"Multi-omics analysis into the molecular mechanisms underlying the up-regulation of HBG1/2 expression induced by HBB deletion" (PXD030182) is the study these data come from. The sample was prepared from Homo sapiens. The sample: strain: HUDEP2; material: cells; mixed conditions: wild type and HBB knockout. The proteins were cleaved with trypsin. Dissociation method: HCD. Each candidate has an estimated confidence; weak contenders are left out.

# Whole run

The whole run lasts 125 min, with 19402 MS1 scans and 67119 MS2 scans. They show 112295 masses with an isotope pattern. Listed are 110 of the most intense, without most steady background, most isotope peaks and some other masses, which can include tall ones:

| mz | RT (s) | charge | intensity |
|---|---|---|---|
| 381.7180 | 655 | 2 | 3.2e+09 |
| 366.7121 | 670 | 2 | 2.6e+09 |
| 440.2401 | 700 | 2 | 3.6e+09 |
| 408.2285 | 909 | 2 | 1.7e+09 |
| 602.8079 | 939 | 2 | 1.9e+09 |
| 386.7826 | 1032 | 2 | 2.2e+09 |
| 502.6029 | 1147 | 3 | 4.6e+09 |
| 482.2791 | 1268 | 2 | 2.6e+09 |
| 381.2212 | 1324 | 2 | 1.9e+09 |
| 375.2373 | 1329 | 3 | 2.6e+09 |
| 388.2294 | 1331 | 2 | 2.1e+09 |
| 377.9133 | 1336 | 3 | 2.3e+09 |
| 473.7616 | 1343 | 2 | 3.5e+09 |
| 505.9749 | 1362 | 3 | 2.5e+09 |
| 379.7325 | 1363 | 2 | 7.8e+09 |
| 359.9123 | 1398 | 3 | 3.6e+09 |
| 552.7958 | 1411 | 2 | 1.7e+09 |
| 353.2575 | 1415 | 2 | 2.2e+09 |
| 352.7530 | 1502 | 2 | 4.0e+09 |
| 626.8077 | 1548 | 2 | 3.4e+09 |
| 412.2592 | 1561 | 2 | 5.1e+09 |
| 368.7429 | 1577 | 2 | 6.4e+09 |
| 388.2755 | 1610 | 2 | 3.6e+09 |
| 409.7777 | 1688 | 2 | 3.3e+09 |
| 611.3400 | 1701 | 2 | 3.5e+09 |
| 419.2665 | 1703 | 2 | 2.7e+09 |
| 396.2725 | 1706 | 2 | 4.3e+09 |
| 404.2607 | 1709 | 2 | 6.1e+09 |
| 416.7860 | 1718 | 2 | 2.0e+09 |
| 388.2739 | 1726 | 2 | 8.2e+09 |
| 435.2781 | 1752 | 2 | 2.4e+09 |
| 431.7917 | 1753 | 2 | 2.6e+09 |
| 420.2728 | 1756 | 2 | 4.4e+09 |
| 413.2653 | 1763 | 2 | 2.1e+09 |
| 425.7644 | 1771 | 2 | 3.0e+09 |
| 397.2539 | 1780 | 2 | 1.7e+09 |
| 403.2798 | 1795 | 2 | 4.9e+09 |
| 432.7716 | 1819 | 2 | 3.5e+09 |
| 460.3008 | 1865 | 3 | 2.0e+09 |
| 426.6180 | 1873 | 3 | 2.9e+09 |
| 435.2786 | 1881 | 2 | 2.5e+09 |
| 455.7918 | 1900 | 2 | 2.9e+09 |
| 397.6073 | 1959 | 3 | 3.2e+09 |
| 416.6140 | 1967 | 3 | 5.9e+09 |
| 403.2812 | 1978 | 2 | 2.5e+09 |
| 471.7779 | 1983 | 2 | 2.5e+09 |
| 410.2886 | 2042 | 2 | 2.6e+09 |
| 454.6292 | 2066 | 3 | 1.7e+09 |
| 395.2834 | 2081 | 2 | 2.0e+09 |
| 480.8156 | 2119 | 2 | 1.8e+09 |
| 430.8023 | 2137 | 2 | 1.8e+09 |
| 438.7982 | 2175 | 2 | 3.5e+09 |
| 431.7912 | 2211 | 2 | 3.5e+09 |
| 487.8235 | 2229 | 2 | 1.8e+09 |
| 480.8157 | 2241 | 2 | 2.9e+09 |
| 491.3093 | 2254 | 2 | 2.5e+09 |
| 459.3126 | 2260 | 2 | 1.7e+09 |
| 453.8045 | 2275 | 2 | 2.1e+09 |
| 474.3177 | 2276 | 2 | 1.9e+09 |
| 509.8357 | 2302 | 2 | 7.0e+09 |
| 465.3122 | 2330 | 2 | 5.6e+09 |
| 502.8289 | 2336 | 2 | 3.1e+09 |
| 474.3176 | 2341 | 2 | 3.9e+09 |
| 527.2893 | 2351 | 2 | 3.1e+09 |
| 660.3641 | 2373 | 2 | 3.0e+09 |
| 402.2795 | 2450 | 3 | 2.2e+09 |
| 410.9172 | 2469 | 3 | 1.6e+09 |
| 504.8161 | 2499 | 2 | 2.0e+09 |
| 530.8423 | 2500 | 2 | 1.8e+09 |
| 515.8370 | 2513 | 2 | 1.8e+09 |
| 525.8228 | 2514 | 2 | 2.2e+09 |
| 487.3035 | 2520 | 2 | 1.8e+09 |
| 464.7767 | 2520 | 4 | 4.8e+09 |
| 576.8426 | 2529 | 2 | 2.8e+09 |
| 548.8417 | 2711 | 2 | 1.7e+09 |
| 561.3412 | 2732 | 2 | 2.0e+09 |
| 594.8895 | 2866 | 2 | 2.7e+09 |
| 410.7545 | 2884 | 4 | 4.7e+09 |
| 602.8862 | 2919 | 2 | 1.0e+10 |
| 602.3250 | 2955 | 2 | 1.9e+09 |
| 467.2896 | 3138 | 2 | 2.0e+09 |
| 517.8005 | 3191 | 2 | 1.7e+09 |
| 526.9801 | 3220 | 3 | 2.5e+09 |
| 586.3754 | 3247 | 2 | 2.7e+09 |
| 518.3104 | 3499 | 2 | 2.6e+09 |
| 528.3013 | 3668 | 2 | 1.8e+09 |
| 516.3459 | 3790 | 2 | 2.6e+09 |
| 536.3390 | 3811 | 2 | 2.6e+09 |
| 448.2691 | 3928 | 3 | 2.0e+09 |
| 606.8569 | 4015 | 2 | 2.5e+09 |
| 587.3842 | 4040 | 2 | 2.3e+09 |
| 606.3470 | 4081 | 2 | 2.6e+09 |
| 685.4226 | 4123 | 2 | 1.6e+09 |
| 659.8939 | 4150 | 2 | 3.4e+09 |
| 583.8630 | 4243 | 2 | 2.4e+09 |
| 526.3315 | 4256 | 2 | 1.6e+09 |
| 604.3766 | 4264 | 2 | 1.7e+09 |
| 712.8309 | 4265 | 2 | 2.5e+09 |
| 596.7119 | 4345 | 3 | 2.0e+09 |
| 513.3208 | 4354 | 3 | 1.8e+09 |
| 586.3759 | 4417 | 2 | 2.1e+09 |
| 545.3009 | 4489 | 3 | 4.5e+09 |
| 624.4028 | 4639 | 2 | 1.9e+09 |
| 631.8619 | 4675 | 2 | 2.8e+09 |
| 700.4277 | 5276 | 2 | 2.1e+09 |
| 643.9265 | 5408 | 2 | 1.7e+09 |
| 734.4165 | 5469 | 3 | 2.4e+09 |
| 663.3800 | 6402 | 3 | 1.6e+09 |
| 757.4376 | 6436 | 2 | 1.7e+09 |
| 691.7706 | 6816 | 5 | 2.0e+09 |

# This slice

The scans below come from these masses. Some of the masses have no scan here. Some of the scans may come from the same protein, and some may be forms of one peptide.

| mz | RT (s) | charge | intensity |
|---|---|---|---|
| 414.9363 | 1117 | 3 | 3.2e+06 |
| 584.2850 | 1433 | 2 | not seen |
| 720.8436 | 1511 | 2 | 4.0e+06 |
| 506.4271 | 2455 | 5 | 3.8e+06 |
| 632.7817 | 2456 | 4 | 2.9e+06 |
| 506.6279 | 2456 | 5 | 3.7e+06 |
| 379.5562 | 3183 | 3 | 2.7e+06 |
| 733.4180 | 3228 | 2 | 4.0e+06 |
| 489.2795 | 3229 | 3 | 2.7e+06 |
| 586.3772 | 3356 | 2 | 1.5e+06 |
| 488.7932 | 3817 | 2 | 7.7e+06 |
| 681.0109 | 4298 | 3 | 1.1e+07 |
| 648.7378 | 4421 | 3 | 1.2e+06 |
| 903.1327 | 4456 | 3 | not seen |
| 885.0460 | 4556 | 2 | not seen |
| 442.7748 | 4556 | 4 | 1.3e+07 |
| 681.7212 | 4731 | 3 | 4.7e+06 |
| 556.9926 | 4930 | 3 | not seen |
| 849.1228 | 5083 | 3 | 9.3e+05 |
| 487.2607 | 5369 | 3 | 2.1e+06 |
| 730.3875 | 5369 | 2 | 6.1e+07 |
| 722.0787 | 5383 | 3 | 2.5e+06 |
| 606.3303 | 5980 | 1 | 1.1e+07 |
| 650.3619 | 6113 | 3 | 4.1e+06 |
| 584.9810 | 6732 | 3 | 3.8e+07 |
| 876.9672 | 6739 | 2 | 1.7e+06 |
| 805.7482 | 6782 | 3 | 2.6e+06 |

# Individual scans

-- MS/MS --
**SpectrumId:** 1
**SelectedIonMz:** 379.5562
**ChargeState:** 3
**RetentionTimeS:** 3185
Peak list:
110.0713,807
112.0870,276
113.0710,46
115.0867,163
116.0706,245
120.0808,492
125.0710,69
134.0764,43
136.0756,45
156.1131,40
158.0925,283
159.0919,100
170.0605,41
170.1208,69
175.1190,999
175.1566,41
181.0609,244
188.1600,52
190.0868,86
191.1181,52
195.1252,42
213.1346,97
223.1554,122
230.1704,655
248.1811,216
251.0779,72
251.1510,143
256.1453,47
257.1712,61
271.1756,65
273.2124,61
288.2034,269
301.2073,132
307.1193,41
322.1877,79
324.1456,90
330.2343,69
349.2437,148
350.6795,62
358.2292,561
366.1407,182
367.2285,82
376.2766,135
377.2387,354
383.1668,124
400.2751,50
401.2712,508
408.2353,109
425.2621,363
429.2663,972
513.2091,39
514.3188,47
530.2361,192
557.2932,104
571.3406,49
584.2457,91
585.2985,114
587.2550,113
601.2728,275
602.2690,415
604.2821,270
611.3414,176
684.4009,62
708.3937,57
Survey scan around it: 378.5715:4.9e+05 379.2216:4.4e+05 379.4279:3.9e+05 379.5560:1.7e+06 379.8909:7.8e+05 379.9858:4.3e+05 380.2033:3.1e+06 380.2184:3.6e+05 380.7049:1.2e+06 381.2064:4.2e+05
Suggested sequence: [TMT6plex]-AGAPWHLR
Assignment confidence: 99%
Source protein: Mediator of RNA polymerase II transcription subunit 18 (MED18, Q9BUE0)
Matched peaks:
- 110.0713: imm H
- 112.0870: imm R-NH3
- 158.0925: y1-NH3
- 159.0919: imm W
- 175.1190: y1
- 213.1346: y3^2+
- 223.1554: int HL-CO
- 230.1704: whole tag
- 251.1510: int HL
- 271.1756: y2-NH3
- 273.2124: a1
- 288.2034: y2
- 301.2073: b1
- 324.1456: int WH
- 330.2343: a2
- 358.2292: b2
- 401.2712: a3
- 408.2353: y3-NH3
- 425.2621: y3
- 429.2663: b3
- 611.3414: y4
- 708.3937: y5

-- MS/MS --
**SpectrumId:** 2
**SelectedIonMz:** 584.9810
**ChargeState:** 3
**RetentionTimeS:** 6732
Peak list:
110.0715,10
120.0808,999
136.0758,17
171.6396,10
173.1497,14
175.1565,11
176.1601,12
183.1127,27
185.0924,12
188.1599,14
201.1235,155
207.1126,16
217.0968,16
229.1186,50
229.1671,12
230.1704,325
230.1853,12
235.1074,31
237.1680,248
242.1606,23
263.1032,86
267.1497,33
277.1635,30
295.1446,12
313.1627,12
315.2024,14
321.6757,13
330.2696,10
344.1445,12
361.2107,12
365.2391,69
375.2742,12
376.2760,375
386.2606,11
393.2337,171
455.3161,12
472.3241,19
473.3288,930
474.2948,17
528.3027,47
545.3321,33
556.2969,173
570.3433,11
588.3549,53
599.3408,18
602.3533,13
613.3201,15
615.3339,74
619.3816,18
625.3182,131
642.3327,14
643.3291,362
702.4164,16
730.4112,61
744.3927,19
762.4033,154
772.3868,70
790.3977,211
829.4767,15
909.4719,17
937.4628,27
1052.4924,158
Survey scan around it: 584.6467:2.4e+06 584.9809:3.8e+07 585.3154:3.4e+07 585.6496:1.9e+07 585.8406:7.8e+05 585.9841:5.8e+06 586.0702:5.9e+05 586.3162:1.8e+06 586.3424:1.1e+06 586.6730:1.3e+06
Suggested sequence: [TMT6plex]-YYSFFDLDPK[TMT6plex]
Assignment confidence: 99%
Source protein: Fermitin family homolog 3 (FERMT3, Q86UX7)
Matched peaks:
- 120.0808: imm F
- 136.0758: imm Y
- 201.1235: int DL-CO
- 207.1126: int SF-CO
- 217.0968: int SF-H2O
- 229.1186: int DL
- 230.1704: whole tag
- 235.1074: int SF
- 237.1680: y2^2+
- 263.1032: int FD
- 267.1497: int FF-CO
- 295.1446: int FF
- 344.1445: int DLD
- 365.2391: a1
- 376.2760: y1
- 393.2337: b1
- 455.3161: y2-H2O
- 473.3288: y2
- 528.3027: a2
- 556.2969: b2
- 570.3433: y3-H2O
- 588.3549: y3
- 615.3339: a3
- 625.3182: b3-H2O
- 643.3291: b3
- 762.4033: a4
- 772.3868: b4-H2O
- 790.3977: b4
- 909.4719: a5
- 937.4628: b5
- 1052.4924: b6

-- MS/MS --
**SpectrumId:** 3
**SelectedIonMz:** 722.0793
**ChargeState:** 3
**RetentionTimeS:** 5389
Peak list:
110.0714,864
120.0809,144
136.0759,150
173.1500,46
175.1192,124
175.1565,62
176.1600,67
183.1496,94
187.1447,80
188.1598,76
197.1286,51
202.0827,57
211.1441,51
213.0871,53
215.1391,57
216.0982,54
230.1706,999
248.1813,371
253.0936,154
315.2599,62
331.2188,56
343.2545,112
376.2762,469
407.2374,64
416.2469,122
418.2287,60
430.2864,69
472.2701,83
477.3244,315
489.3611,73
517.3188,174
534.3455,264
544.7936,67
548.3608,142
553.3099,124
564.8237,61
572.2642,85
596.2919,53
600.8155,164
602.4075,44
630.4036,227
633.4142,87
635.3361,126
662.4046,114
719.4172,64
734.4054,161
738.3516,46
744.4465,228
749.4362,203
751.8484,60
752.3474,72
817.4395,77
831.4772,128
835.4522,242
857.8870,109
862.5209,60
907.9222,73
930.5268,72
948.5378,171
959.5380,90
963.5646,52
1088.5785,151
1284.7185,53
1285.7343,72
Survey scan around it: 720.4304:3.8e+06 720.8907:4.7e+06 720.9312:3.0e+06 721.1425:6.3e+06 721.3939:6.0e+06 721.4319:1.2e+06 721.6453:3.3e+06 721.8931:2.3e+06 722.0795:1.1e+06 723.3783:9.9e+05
Suggested sequence: [TMT6plex]-LSSLNSQELTLSNATK[TMT6plex]
Assignment confidence: 99%
Source protein: Sentrin-specific protease 7 (SENP7, Q9BQF6)
Matched peaks:
- 230.1706: whole tag
- 315.2599: a1
- 343.2545: b1
- 376.2762: y1
- 430.2864: b2
- 477.3244: y2
- 517.3188: b3
- 548.3608: y3
- 602.4075: a4
- 630.4036: b4
- 662.4046: y4
- 744.4465: b5
- 749.4362: y5
- 831.4772: b6
- 862.5209: y6
- 959.5380: b7
- 963.5646: y7
- 1088.5785: b8

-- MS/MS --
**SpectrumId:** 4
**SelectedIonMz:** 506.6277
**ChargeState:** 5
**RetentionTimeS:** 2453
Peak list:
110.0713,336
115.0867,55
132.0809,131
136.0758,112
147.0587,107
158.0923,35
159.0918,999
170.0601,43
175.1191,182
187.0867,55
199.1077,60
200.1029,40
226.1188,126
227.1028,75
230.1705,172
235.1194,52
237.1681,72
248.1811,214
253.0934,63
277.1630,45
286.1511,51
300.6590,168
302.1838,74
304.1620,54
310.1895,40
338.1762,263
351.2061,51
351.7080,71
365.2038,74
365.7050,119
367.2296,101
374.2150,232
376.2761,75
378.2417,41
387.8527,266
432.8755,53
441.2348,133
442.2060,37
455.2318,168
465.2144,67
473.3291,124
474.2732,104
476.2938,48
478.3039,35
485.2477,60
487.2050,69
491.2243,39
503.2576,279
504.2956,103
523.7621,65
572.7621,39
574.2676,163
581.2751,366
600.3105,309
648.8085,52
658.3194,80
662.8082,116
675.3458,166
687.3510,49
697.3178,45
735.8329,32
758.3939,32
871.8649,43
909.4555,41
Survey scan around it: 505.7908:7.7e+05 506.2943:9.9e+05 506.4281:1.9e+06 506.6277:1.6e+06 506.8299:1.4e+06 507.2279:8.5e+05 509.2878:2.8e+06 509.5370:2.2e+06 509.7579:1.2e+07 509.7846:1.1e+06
Suggested sequence: [+229.1629]-C[+71.0371]RDPHHDYC[+71.0371]EDWPEAQR picked at isotope +1
Assignment confidence: 90%
Source protein: ER membrane protein complex subunit 8 (EMC8, O43402)
Matched peaks:
- 110.0713: imm H
- 136.0758: imm Y
- 158.0923: y1-NH3
- 159.0918: imm W
- 175.1191: y1
- 199.1077: int PE-CO
- 200.1029: int AQ
- 227.1028: int PE
- 230.1705: whole tag
- 235.1194: int PH
- 253.0934: int HD
- 286.1511: y2-NH3
- 300.6590: y5^2+
- 338.1762: b3^2+
- 374.2150: y3
- 387.8527: b7^3+
- 442.2060: b8^3+
- 455.2318: b5^2+
- 485.2477: y4-H2O
- 487.2050: int DPHH
- 503.2576: y4
- 523.7621: b6^2+
- 572.7621: b7-NH3^2+
- 581.2751: b7^2+
- 600.3105: y5
- 658.3194: b3-NH3
- 662.8082: b8^2+
- 675.3458: b3
- 871.8649: b11^2+
- 909.4555: b5

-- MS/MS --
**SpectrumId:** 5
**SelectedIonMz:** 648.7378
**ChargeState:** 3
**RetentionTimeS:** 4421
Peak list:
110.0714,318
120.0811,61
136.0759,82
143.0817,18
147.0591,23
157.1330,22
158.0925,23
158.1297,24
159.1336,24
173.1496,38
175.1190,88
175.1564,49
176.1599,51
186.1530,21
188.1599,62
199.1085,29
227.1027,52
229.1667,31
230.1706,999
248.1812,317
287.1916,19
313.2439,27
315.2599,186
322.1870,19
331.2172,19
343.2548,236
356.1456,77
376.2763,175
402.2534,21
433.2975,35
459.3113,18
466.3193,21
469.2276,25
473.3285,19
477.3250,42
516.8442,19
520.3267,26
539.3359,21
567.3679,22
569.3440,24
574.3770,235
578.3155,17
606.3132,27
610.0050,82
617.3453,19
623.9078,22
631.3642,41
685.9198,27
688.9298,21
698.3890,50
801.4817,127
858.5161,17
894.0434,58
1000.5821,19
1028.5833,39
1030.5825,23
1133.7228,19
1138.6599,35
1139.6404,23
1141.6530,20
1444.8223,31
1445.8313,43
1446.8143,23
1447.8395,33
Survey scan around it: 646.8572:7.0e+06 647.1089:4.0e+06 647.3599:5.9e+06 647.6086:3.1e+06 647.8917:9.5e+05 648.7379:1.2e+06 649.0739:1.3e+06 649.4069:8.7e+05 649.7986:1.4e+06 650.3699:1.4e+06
Suggested sequence: [TMT6plex]-LPEEITTK[TMT6plex]PTK[TMT6plex]
Assignment confidence: 99%
Source protein: Sentrin-specific protease 7 (SENP7, Q9BQF6)
Matched peaks:
- 230.1706: whole tag
- 315.2599: a1
- 343.2548: b1
- 356.1456: int PEE
- 376.2763: y1
- 459.3113: y2-H2O
- 466.3193: y4^2+
- 469.2276: int PEEI
- 477.3250: y2
- 516.8442: y5^2+
- 567.3679: y6^2+
- 569.3440: b3
- 574.3770: y3
- 623.9078: y7^2+
- 685.9198: b8^2+
- 698.3890: b4
- 801.4817: y10^2+
- 1133.7228: y6

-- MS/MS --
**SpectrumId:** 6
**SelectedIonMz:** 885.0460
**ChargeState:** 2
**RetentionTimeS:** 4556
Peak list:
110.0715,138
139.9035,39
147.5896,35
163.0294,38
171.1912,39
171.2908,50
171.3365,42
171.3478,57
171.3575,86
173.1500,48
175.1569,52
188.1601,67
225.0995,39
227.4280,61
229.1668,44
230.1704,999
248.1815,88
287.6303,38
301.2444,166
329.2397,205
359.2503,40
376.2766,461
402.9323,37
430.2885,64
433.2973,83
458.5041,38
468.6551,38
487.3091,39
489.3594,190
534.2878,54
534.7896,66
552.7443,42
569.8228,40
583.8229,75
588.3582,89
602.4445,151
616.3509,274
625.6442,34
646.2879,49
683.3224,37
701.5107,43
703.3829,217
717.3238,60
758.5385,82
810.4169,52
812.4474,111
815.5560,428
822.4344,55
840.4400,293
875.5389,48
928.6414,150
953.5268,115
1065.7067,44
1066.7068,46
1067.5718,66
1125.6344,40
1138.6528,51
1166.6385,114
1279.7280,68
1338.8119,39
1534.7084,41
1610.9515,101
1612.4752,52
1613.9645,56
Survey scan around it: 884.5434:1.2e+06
Suggested sequence: [TMT6plex]-VTGESHIGGVLLK[TMT6plex] picked at isotope +1
Assignment confidence: 99%
Source protein: Fermitin family homolog 3 (FERMT3, Q86UX7)
Matched peaks:
- 110.0715: imm H
- 225.0995: int SH
- 230.1704: whole tag
- 301.2444: a1
- 329.2397: b1
- 359.2503: y1-NH3
- 376.2766: y1
- 430.2885: b2
- 487.3091: b3
- 489.3594: y2
- 534.2878: b9^2+
- 534.7896: b9^2+ isotope
- 583.8229: b10^2+
- 588.3582: a4
- 602.4445: y3
- 616.3509: b4
- 701.5107: y4
- 703.3829: b5
- 758.5385: y5
- 812.4474: a6
- 815.5560: y6
- 822.4344: b6-H2O
- 840.4400: b6
- 875.5389: parent-H2O^2+
- 928.6414: y7
- 953.5268: b7
- 1065.7067: y8
- 1066.7068: y8 isotope
- 1067.5718: b9
- 1166.6385: b10
- 1279.7280: b11

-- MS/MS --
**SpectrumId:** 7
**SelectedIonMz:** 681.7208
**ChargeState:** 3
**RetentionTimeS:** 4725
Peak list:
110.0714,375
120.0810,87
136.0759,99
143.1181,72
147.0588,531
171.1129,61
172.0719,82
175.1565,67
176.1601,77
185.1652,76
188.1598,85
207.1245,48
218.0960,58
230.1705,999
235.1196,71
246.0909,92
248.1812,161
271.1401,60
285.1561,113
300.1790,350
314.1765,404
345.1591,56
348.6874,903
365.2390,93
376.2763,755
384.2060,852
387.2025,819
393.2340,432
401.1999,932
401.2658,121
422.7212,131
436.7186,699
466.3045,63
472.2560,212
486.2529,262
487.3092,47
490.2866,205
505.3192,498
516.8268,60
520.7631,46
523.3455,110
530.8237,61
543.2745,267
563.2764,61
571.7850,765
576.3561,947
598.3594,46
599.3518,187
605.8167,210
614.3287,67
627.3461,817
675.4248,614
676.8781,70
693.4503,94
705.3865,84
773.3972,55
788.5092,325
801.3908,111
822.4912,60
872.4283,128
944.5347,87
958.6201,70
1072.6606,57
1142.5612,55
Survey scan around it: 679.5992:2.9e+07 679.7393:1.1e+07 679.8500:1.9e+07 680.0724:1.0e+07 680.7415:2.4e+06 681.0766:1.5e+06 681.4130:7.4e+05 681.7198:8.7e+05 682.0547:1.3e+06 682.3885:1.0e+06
Suggested sequence: [+229.1629]-YPHC[+71.0371]AVNGLLVAEK[+229.1629]
Assignment confidence: 90%
Source protein: ER membrane protein complex subunit 8 (EMC8, O43402)
Matched peaks:
- 110.0714: imm H
- 136.0759: imm Y
- 143.1181: int AV-CO
- 171.1129: int AV
- 172.0719: int NG
- 207.1245: int PH-CO
- 218.0960: int C[+71.0371]A-CO
- 230.1705: whole tag
- 235.1196: int PH
- 246.0909: int C[+71.0371]A
- 271.1401: int VNG
- 285.1561: int AVN
- 314.1765: b3^2+
- 345.1591: int C[+71.0371]AV
- 365.2390: a1
- 376.2763: y1
- 393.2340: b1
- 401.1999: b4^2+
- 436.7186: b5^2+
- 486.2529: b6^2+
- 487.3092: y2-H2O
- 490.2866: b2
- 505.3192: y2
- 543.2745: b7^2+
- 563.2764: b8-NH3^2+
- 571.7850: b8^2+
- 576.3561: y3
- 599.3518: a3
- 627.3461: b3
- 675.4248: y4
- 773.3972: a4
- 788.5092: y5
- 801.3908: b4
- 872.4283: b5
- 958.6201: y7
- 1072.6606: y8
- 1142.5612: b8

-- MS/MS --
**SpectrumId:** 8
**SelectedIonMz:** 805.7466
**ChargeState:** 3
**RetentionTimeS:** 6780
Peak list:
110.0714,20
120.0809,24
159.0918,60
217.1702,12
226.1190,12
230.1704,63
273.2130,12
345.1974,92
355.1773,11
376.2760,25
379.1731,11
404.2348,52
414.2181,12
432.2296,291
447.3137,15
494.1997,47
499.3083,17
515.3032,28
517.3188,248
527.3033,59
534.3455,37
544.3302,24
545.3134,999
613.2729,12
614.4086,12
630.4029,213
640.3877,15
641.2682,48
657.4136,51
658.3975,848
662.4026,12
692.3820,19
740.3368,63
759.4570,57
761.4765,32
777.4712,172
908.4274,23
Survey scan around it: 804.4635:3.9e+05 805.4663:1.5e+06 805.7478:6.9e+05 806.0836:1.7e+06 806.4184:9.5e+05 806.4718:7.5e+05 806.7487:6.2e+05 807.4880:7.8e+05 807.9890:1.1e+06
Suggested sequence: [Acetyl]-AQHDFVPAWLNFSTPQSAK[TMT6plex]
Assignment confidence: 99%
Source protein: Vasculin-like protein 1 (GPBP1L1, Q9HC44)
Matched peaks:
- 110.0714: imm H
- 120.0809: imm F
- 159.0918: imm W
- 230.1704: whole tag
- 376.2760: y1
- 379.1731: b3
- 447.3137: y2
- 494.1997: b4
- 517.3188: y3-NH3
- 534.3455: y3
- 613.2729: a5
- 641.2682: b5
- 662.4026: y4
- 740.3368: b6
- 759.4570: y5
- 908.4274: b8

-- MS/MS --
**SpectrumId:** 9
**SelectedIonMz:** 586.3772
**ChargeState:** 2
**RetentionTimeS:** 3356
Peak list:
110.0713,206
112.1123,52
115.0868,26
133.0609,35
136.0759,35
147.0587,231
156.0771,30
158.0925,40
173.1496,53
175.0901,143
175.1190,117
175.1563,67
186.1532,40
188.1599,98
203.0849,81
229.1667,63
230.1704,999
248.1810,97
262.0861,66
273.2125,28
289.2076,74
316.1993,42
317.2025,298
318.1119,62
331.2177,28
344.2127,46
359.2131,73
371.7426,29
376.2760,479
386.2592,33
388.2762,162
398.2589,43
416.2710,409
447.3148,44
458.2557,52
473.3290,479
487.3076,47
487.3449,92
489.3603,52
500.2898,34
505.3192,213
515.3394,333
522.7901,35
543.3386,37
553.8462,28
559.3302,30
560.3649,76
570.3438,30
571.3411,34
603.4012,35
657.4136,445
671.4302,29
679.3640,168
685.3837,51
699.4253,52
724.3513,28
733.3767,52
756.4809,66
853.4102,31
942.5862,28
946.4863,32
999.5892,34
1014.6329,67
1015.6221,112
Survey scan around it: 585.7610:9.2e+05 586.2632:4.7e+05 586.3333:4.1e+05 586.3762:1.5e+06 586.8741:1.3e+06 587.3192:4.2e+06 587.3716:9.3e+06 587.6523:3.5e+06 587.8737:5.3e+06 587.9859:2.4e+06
Suggested sequence: unknown

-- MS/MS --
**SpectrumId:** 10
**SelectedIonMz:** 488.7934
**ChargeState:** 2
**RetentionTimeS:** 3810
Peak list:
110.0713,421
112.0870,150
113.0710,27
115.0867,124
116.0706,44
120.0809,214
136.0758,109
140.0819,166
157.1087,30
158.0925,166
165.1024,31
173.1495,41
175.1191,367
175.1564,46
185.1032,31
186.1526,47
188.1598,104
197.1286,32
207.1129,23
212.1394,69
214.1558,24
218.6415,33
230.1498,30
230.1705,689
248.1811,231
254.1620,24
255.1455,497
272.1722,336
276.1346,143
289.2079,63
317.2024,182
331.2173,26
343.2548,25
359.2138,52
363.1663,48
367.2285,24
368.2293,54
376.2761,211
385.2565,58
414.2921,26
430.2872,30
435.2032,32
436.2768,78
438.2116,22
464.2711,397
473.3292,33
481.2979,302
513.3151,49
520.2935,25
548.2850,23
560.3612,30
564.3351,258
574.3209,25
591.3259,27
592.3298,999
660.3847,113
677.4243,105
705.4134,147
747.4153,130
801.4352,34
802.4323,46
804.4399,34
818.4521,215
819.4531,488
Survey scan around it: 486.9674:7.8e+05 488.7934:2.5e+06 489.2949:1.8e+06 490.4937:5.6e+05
Suggested sequence: no confident match

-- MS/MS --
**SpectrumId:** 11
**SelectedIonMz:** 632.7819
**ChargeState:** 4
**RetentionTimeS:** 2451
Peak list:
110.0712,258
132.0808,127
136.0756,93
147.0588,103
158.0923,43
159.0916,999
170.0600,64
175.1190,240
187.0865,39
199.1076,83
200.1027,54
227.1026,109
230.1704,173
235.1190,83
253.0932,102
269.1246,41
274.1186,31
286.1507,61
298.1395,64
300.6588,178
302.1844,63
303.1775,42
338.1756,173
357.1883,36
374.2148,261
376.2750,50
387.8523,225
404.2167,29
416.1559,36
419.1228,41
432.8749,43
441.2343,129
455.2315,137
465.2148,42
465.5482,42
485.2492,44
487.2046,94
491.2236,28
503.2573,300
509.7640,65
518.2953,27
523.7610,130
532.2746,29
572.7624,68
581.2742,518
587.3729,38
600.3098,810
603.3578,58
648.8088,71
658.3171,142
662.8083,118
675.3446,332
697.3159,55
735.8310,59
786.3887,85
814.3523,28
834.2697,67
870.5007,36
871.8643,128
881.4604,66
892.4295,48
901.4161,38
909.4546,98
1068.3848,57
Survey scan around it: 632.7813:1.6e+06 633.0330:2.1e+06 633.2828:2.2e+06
Suggested sequence: [+229.1629]-C[+71.0371]RDPHHDYC[+71.0371]EDWPEAQR
Assignment confidence: 90%
Source protein: ER membrane protein complex subunit 8 (EMC8, O43402)
Matched peaks:
- 110.0712: imm H
- 136.0756: imm Y
- 158.0923: y1-NH3
- 159.0916: imm W
- 175.1190: y1
- 199.1076: int PE-CO
- 200.1027: int AQ
- 227.1026: int PE
- 230.1704: whole tag
- 235.1190: int PH
- 253.0932: int HD
- 286.1507: y2-NH3
- 298.1395: int PEA
- 300.6588: y5^2+
- 303.1775: y2
- 338.1756: b3^2+
- 357.1883: y3-NH3
- 374.2148: y3
- 387.8523: b7^3+
- 404.2167: b1
- 416.1559: int HDY
- 419.1228: int C[+71.0371]ED
- 455.2315: b5^2+
- 485.2492: y4-H2O
- 487.2046: int DPHH
- 503.2573: y4
- 523.7610: b6^2+
- 572.7624: b7-NH3^2+
- 581.2742: b7^2+
- 600.3098: y5
- 658.3171: b3-NH3
- 662.8083: b8^2+
- 675.3446: b3
- 786.3887: y6
- 814.3523: b10^2+
- 871.8643: b11^2+
- 881.4604: a5
- 892.4295: b5-NH3
- 901.4161: y7
- 909.4546: b5

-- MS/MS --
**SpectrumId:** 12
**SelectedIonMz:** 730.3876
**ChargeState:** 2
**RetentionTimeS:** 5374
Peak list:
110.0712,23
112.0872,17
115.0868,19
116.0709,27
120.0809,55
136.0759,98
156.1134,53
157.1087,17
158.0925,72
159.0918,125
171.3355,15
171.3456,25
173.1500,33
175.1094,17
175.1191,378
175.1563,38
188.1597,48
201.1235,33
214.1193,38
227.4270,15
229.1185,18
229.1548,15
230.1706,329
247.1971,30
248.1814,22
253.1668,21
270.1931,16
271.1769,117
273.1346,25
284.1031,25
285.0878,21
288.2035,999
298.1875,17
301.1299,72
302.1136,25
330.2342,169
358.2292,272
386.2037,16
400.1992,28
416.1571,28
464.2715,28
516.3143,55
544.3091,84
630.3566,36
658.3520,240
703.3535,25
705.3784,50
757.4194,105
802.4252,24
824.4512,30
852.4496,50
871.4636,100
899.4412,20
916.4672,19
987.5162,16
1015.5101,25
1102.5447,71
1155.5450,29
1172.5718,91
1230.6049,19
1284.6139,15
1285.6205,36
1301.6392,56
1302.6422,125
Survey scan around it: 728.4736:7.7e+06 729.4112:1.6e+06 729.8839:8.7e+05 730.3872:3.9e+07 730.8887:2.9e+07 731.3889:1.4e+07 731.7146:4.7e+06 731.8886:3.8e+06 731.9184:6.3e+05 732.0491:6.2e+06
Suggested sequence: [TMT6plex]-QWNVNWDIR
Assignment confidence: 99%
Source protein: Fermitin family homolog 3 (FERMT3, Q86UX7)
Matched peaks:
- 112.0872: imm R-NH3
- 157.1087: y1-H2O
- 158.0925: y1-NH3
- 159.0918: imm W
- 175.1191: y1
- 201.1235: int DI-CO
- 214.1193: int NV
- 229.1185: int DI
- 230.1706: whole tag
- 270.1931: y2-H2O
- 271.1769: y2-NH3
- 273.1346: int WN-CO
- 288.2035: y2
- 301.1299: int WN
- 302.1136: int WD
- 330.2342: a1
- 358.2292: b1
- 386.2037: y3-NH3
- 400.1992: int WNV
- 416.1571: int NWD
- 516.3143: a2
- 544.3091: b2
- 630.3566: a3
- 658.3520: b3
- 703.3535: y5
- 757.4194: b4
- 802.4252: y6
- 871.4636: b5
- 899.4412: y7-NH3
- 916.4672: y7
- 1102.5447: y8
- 1155.5450: b7-NH3
- 1172.5718: b7

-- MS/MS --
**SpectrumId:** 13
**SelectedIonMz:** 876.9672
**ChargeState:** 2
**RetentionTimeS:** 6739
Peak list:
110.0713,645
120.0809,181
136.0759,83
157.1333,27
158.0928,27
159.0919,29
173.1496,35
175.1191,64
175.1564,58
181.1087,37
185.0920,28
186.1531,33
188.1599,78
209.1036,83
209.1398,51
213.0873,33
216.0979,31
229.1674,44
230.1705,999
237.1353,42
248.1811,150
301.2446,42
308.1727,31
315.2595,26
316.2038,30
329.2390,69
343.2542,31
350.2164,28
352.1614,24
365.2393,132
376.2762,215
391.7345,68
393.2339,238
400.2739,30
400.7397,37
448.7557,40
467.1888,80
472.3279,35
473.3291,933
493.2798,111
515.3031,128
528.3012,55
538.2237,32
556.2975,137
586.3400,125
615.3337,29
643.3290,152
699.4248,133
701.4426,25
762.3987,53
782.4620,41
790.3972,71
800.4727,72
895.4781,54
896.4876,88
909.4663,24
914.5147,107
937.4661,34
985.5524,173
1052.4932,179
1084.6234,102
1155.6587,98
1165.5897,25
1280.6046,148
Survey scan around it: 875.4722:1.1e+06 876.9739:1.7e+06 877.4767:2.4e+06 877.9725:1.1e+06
The same neutral mass as scan 2, at another charge and at about the same time. Recurring here: that scan's b1, b2, b3, b4, b5, b6, y1 and y2.
Suggested sequence: [TMT6plex]-YYSFFDLDPK[TMT6plex]
Assignment confidence: 99%
Source protein: Fermitin family homolog 3 (FERMT3, Q86UX7)
Matched peaks:
- 120.0809: imm F
- 136.0759: imm Y
- 230.1705: whole tag
- 365.2393: a1
- 376.2762: y1
- 393.2339: b1
- 473.3291: y2
- 528.3012: a2
- 556.2975: b2
- 615.3337: a3
- 643.3290: b3
- 701.4426: y4
- 762.3987: a4
- 790.3972: b4
- 909.4663: a5
- 937.4661: b5
- 1052.4932: b6
- 1280.6046: b8

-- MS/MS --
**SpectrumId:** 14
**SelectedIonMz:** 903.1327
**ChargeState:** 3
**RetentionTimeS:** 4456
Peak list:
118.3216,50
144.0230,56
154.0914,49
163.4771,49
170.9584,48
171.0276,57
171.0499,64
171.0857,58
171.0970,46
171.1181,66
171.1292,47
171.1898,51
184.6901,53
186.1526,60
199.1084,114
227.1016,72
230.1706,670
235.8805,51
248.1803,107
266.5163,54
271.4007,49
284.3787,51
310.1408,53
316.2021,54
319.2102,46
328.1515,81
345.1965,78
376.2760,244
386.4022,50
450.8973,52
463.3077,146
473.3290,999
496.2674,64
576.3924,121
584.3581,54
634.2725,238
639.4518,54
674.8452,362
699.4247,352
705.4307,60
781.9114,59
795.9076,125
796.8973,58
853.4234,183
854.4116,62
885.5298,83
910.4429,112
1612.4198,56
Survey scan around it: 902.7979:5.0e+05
Suggested sequence: [+229.1629]-DC[+71.0371]DK[+229.1629]LEDLEDNSTPEPK[+229.1629] picked at isotope +1
Assignment confidence: 90%
Source protein: Vasculin-like protein 1 (GPBP1L1, Q9HC44)
Matched peaks:
- 199.1084: int TP
- 227.1016: int PE
- 230.1706: whole tag
- 310.1408: int TPE-H2O
- 328.1515: int TPE
- 345.1965: b1
- 376.2760: y1
- 473.3290: y2
- 496.2674: b4^2+
- 584.3581: y3-H2O
- 634.2725: b3
- 674.8452: b7^2+
- 699.4247: y4
- 795.9076: b9^2+
- 853.4234: b10^2+
- 910.4429: b11^2+

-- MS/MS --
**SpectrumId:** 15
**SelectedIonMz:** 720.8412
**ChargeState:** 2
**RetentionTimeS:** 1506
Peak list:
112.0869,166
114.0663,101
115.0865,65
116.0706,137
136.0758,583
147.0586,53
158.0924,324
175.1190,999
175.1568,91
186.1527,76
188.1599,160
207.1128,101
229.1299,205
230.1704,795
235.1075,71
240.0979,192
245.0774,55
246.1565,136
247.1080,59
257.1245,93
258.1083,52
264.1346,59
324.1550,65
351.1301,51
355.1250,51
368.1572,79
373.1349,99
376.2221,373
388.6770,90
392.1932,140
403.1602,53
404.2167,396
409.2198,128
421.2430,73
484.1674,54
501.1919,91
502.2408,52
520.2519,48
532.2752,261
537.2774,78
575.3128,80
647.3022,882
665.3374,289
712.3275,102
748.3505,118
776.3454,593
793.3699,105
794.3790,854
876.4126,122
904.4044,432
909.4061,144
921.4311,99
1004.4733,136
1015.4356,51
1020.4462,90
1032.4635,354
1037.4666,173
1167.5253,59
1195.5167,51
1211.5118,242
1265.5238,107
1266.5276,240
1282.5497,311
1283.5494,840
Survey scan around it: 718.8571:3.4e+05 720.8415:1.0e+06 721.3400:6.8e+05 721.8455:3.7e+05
Suggested sequence: [+229.1629]-C[+71.0371]QDEQQYAR
Assignment confidence: 90%
Source protein: Fermitin family homolog 3 (FERMT3, Q86UX7)
Matched peaks:
- 112.0869: imm R-NH3
- 136.0758: imm Y
- 158.0924: y1-NH3
- 175.1190: y1
- 207.1128: int YA-CO
- 229.1299: y2-NH3
- 230.1704: whole tag
- 235.1075: int YA
- 240.0979: int EQ-H2O
- 245.0774: int DE
- 246.1565: y2
- 257.1245: int QQ
- 258.1083: int EQ
- 355.1250: int QDE-H2O
- 373.1349: int QDE
- 376.2221: a1
- 392.1932: y3-NH3
- 404.2167: b1
- 409.2198: y3
- 501.1919: int QDEQ
- 520.2519: y4-NH3
- 532.2752: b2
- 537.2774: y4
- 647.3022: b3
- 665.3374: y5
- 712.3275: parent-NH3^2+
- 748.3505: a4
- 776.3454: b4
- 794.3790: y6
- 876.4126: a5
- 904.4044: b5
- 909.4061: y7
- 1004.4733: a6
- 1015.4356: b6-NH3
- 1020.4462: y8-NH3
- 1032.4635: b6
- 1037.4666: y8
- 1167.5253: a7
- 1195.5167: b7

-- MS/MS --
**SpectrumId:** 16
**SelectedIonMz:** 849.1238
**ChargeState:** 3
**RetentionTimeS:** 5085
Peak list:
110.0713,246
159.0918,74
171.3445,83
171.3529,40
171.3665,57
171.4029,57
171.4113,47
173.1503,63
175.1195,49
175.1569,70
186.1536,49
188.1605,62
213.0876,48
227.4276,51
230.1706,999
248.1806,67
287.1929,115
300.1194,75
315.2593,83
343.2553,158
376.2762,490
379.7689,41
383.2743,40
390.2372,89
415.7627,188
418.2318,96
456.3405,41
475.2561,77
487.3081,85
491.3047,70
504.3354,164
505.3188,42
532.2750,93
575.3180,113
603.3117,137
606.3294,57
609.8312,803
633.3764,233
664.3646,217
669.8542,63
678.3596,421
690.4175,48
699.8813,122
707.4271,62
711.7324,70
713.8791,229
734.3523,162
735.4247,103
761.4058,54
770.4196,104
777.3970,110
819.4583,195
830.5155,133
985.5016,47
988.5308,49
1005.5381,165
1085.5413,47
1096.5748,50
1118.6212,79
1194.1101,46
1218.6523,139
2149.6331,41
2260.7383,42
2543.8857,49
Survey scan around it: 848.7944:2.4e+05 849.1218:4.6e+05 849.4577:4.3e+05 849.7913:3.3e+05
Suggested sequence: [TMT6plex]-K[TMT6plex]QDWSDHAIWWEQK[TMT6plex] picked at isotope +1
Assignment confidence: 99%
Source protein: Fermitin family homolog 3 (FERMT3, Q86UX7)
Matched peaks:
- 110.0713: imm H
- 159.0918: imm W
- 230.1706: whole tag
- 376.2762: y1
- 415.7627: b3^2+
- 487.3081: y2-NH3
- 504.3354: y2
- 609.8312: b6^2+
- 633.3764: y3
- 678.3596: b7^2+
- 713.8791: b8^2+
- 770.4196: b9^2+
- 819.4583: y4
- 830.5155: b3
- 1005.5381: y5
- 1118.6212: y6
- 1218.6523: b6

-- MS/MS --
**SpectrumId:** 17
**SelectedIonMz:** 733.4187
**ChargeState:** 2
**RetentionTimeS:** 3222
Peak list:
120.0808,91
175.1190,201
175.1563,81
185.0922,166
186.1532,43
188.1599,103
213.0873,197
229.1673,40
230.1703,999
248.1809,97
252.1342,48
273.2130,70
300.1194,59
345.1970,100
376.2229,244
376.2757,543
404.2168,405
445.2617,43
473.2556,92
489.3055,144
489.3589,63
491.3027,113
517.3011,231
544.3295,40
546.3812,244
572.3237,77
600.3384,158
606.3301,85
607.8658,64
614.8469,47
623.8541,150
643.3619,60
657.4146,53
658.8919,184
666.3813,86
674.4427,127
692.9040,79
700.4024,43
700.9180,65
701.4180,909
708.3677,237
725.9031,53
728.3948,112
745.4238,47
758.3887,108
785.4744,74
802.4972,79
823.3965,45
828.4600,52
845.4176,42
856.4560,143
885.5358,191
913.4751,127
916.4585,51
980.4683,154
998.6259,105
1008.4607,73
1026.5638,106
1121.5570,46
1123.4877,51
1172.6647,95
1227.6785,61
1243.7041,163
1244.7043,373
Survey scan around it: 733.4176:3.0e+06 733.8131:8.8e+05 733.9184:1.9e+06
Suggested sequence: [+229.1629]-C[+71.0371]LM[+15.9949]QQGIK[+229.1629]
Assignment confidence: 90%
Source protein: Fermitin family homolog 3 (FERMT3, Q86UX7)
Matched peaks:
- 230.1703: whole tag
- 376.2229: a1
- 376.2757: y1
- 404.2168: b1
- 489.3055: a2
- 489.3589: y2
- 517.3011: b2
- 546.3812: y3
- 600.3384: b3-CH4SO
- 657.4146: y4-NH3
- 674.4427: y4
- 701.4180: parent-CH4SO^2+
- 728.3948: b4-CH4SO
- 785.4744: y5-NH3
- 802.4972: y5
- 856.4560: b5-CH4SO
- 885.5358: y6-CH4SO
- 913.4751: b6-CH4SO
- 998.6259: y7-CH4SO
- 1026.5638: b7-CH4SO

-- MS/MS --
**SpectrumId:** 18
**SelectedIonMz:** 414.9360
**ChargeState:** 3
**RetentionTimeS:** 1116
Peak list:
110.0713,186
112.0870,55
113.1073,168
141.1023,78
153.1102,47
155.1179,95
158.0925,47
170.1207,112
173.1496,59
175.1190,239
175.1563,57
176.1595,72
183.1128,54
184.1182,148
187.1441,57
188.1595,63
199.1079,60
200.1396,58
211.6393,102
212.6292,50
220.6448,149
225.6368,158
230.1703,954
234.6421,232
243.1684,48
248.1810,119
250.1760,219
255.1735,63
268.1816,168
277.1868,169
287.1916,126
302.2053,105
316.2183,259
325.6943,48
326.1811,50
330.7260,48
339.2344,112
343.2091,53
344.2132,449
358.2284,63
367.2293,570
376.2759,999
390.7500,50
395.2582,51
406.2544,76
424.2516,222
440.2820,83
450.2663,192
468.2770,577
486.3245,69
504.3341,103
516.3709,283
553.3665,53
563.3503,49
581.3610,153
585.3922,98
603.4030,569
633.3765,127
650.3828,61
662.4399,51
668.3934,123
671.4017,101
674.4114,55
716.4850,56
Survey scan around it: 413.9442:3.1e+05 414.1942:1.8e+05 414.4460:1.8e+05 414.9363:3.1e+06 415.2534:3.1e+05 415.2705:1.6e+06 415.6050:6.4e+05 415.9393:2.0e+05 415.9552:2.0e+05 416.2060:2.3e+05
Suggested sequence: [TMT6plex]-HTGLVQK[TMT6plex] picked at isotope +2
Assignment confidence: 90%
Source protein: Sentrin-specific protease 7 (SENP7, Q9BQF6)
Matched peaks:
- 110.0713: imm H
- 184.1182: b1^2+
- 225.6368: b2-H2O^2+
- 230.1703: whole tag
- 234.6421: b2^2+
- 302.2053: y3^2+
- 339.2344: a1
- 367.2293: b1
- 376.2759: y1
- 424.2516: b6-H2O^2+
- 440.2820: a2
- 450.2663: b2-H2O
- 468.2770: b2
- 486.3245: y2-H2O
- 504.3341: y2
- 585.3922: y3-H2O
- 603.4030: y3
- 716.4850: y4

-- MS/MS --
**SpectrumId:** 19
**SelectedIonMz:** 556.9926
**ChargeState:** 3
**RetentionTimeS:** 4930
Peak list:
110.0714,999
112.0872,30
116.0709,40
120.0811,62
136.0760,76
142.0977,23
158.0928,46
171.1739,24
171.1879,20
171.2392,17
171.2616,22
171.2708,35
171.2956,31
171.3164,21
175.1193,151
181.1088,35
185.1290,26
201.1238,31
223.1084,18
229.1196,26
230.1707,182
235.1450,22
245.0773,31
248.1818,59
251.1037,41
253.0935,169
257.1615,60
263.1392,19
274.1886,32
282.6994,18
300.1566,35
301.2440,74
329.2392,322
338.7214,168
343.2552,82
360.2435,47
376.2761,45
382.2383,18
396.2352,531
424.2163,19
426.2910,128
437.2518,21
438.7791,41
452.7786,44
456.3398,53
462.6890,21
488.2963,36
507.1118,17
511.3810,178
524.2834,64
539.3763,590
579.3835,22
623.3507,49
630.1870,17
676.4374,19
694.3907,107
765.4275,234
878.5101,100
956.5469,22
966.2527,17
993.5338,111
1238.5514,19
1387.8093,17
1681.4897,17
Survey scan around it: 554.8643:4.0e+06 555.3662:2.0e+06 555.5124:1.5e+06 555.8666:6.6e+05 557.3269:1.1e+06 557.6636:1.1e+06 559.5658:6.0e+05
Suggested sequence: [TMT6plex]-VPIHDIAAVSYVR
Assignment confidence: 99%
Source protein: Cerebral cavernous malformations 2 protein (CCM2, Q9BSQ5)
Matched peaks:
- 110.0714: imm H
- 112.0872: imm R-NH3
- 136.0760: imm Y
- 158.0928: y1-NH3
- 175.1193: y1
- 185.1290: int IA
- 201.1238: int DI-CO
- 223.1084: int SY-CO
- 229.1196: int DI
- 230.1707: whole tag
- 235.1450: int YV-CO
- 251.1037: int SY
- 253.0935: int HD
- 257.1615: y2-NH3
- 263.1392: int YV
- 274.1886: y2
- 300.1566: int DIA
- 301.2440: a1
- 329.2392: b1
- 338.7214: b4^2+
- 396.2352: b5^2+
- 426.2910: b2
- 437.2518: y3
- 452.7786: b6^2+
- 488.2963: b7^2+
- 511.3810: a3
- 524.2834: y4
- 539.3763: b3
- 623.3507: y5
- 676.4374: b4
- 694.3907: y6
- 765.4275: y7
- 878.5101: y8
- 993.5338: y9

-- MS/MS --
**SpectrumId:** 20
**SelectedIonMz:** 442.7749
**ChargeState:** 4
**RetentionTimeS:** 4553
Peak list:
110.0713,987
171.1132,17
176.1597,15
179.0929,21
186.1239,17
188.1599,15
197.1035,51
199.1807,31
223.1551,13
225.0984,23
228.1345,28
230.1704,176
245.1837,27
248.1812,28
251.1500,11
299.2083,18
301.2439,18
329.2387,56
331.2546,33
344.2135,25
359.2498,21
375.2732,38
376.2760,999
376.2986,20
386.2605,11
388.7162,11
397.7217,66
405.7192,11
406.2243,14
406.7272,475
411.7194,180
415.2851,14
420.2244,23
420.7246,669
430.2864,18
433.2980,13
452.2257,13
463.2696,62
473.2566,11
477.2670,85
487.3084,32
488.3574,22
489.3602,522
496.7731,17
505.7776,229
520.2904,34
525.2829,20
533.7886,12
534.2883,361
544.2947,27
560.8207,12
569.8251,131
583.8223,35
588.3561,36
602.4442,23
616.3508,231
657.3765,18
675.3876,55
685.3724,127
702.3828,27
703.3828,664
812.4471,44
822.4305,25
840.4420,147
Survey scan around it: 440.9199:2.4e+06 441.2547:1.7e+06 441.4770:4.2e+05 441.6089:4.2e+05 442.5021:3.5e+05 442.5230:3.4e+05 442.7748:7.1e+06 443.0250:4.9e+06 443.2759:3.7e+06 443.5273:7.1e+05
Suggested sequence: [TMT6plex]-VTGESHIGGVLLK[TMT6plex]
Assignment confidence: 99%
Source protein: Fermitin family homolog 3 (FERMT3, Q86UX7)
Matched peaks:
- 110.0713: imm H
- 171.1132: int IG
- 197.1035: int SH-CO
- 223.1551: int HI-CO
- 225.0984: int SH
- 228.1345: int IGG
- 230.1704: whole tag
- 245.1837: y2^2+
- 251.1500: int HI
- 301.2439: a1
- 329.2387: b1
- 359.2498: y1-NH3
- 376.2760: y1
- 411.7194: b6-H2O^2+
- 420.7246: b6^2+
- 430.2864: b2
- 477.2670: b7^2+
- 487.3084: b3
- 489.3602: y2
- 496.7731: b8-H2O^2+
- 505.7776: b8^2+
- 525.2829: b9-H2O^2+
- 534.2883: b9^2+
- 583.8223: b10^2+
- 588.3561: a4
- 602.4442: y3
- 616.3508: b4
- 675.3876: a5
- 685.3724: b5-H2O
- 703.3828: b5
- 812.4471: a6
- 822.4305: b6-H2O
- 840.4420: b6

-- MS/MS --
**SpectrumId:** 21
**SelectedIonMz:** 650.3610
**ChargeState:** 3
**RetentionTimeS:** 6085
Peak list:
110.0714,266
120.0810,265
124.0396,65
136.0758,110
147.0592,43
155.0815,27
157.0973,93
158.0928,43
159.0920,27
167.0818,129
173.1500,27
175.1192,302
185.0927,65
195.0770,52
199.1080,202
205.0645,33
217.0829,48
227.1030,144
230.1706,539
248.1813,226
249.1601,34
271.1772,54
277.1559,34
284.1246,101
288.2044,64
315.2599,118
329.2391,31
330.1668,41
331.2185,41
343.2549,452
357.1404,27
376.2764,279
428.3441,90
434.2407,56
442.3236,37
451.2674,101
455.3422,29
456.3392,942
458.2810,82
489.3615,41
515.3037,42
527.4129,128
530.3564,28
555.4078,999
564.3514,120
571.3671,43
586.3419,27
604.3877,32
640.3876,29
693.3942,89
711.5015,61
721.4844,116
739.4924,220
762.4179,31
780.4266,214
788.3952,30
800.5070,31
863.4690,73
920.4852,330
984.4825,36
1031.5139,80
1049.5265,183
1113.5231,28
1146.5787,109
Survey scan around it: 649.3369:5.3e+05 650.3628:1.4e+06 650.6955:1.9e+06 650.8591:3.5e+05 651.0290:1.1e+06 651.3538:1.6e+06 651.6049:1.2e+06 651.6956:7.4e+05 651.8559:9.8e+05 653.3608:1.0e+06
Suggested sequence: [TMT6plex]-LLVPSPEGM[Oxidation]SEIYLR
Assignment confidence: 99%
Source protein: Fermitin family homolog 3 (FERMT3, Q86UX7)
Matched peaks:
- 136.0758: imm Y
- 157.0973: int PS-CO
- 158.0928: y1-NH3
- 167.0818: int PS-H2O
- 175.1192: y1
- 185.0927: int PS
- 199.1080: int PE-CO
- 205.0645: int GM[Oxidation]
- 217.0829: int SE
- 227.1030: int PE
- 230.1706: whole tag
- 249.1601: int IY-CO
- 271.1772: y2-NH3
- 277.1559: int IY
- 284.1246: int PEG
- 288.2044: y2
- 315.2599: a1
- 330.1668: int SEI
- 343.2549: b1
- 428.3441: a2
- 434.2407: y3-NH3
- 451.2674: y3
- 456.3392: b2
- 527.4129: a3
- 555.4078: b3
- 564.3514: y4
- 693.3942: y5
- 711.5015: a5
- 721.4844: b5-H2O
- 739.4924: b5
- 762.4179: y6-H2O
- 780.4266: y6
- 863.4690: y7-CH4SO
- 920.4852: y8-CH4SO
- 984.4825: y8
- 1049.5265: y9-CH4SO
- 1113.5231: y9
- 1146.5787: y10-CH4SO

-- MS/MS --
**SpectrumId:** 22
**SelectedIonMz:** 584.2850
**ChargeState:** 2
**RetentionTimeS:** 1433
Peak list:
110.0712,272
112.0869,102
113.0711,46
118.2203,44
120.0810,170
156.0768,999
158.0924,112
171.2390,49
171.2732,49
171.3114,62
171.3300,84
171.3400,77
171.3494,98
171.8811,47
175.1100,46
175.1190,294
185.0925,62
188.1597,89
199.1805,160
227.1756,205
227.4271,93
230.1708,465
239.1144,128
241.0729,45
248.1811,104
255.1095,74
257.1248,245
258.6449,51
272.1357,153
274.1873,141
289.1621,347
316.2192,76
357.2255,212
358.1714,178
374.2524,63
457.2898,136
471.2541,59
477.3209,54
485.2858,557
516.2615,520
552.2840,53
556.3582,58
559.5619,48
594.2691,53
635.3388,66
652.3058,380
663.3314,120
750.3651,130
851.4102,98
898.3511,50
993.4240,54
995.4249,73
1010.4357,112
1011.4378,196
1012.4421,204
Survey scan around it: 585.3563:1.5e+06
Suggested sequence: [TMT6plex]-NGDFSENR
Assignment confidence: 80%
Source protein: Vasculin-like protein 1 (GPBP1L1, Q9HC44), if the peptide is right
Matched peaks:
- 112.0869: imm R-NH3
- 120.0810: imm F
- 158.0924: y1-NH3
- 175.1190: y1
- 230.1708: whole tag
- 272.1357: y2-NH3
- 289.1621: y2
- 316.2192: a1
- 516.2615: b3
- 635.3388: a4
- 652.3058: y5
- 663.3314: b4
- 750.3651: b5

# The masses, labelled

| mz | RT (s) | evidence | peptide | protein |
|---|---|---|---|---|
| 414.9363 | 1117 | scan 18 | [TMT6plex]-HTGLVQK[TMT6plex] picked at isotope +2 | SENP7 |
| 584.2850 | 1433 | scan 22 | [TMT6plex]-NGDFSENR (uncertain) | GPBP1L1, if the peptide is right |
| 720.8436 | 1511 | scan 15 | [+229.1629]-C[+71.0371]QDEQQYAR | FERMT3 |
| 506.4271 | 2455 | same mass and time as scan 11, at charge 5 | [+229.1629]-C[+71.0371]RDPHHDYC[+71.0371]EDWPEAQR | EMC8 |
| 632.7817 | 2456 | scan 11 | [+229.1629]-C[+71.0371]RDPHHDYC[+71.0371]EDWPEAQR | EMC8 |
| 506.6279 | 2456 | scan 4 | [+229.1629]-C[+71.0371]RDPHHDYC[+71.0371]EDWPEAQR picked at isotope +1 | EMC8 |
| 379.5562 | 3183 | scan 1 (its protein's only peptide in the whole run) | [TMT6plex]-AGAPWHLR | MED18 (rests on one peptide) |
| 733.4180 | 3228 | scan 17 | [+229.1629]-C[+71.0371]LM[+15.9949]QQGIK[+229.1629] | FERMT3 |
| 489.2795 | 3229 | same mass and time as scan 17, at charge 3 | [+229.1629]-C[+71.0371]LM[+15.9949]QQGIK[+229.1629] | FERMT3 |
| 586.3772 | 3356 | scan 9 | unknown | - |
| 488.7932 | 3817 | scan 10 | unknown | - |
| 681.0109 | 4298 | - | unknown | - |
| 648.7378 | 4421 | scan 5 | [TMT6plex]-LPEEITTK[TMT6plex]PTK[TMT6plex] | SENP7 |
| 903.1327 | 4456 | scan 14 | [+229.1629]-DC[+71.0371]DK[+229.1629]LEDLEDNSTPEPK[+229.1629] picked at isotope +1 | GPBP1L1 |
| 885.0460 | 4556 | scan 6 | [TMT6plex]-VTGESHIGGVLLK[TMT6plex] picked at isotope +1 | FERMT3 |
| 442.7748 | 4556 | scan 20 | [TMT6plex]-VTGESHIGGVLLK[TMT6plex] | FERMT3 |
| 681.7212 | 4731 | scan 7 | [+229.1629]-YPHC[+71.0371]AVNGLLVAEK[+229.1629] | EMC8 |
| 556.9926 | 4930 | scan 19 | [TMT6plex]-VPIHDIAAVSYVR | CCM2 |
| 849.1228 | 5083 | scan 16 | [TMT6plex]-K[TMT6plex]QDWSDHAIWWEQK[TMT6plex] picked at isotope +1 | FERMT3 |
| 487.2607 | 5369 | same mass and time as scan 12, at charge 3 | [TMT6plex]-QWNVNWDIR | FERMT3 |
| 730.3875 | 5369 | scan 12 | [TMT6plex]-QWNVNWDIR | FERMT3 |
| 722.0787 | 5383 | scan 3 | [TMT6plex]-LSSLNSQELTLSNATK[TMT6plex] | SENP7 |
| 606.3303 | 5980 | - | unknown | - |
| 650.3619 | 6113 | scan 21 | [TMT6plex]-LLVPSPEGM[Oxidation]SEIYLR | FERMT3 |
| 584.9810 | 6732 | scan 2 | [TMT6plex]-YYSFFDLDPK[TMT6plex] | FERMT3 |
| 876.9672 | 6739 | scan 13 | [TMT6plex]-YYSFFDLDPK[TMT6plex] | FERMT3 |
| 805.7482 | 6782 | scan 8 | [Acetyl]-AQHDFVPAWLNFSTPQSAK[TMT6plex] | GPBP1L1 |

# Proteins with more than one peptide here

- Scans 2, 6, 12, 13, 15, 16, 17, 20 and 21: 7 peptides of Fermitin family homolog 3 (FERMT3, Q86UX7). These scans cover residues 36-48, 56-69, 235-242, 253-262, 424-447 and 599-607 of its 667 residues.
- Scans 3, 5 and 18: 3 peptides of Sentrin-specific protease 7 (SENP7, Q9BQF6). These scans cover residues 352-362, 368-383 and 741-747 of its 1050 residues.
- Scans 4, 7 and 11: 2 peptides of ER membrane protein complex subunit 8 (EMC8, O43402). These scans cover residues 21-34 and 153-169 of its 210 residues.
- Scans 8 and 14: 2 peptides of Vasculin-like protein 1 (GPBP1L1, Q9HC44). These scans cover residues 2-20 and 342-358 of its 474 residues. Scan 22 may belong here too.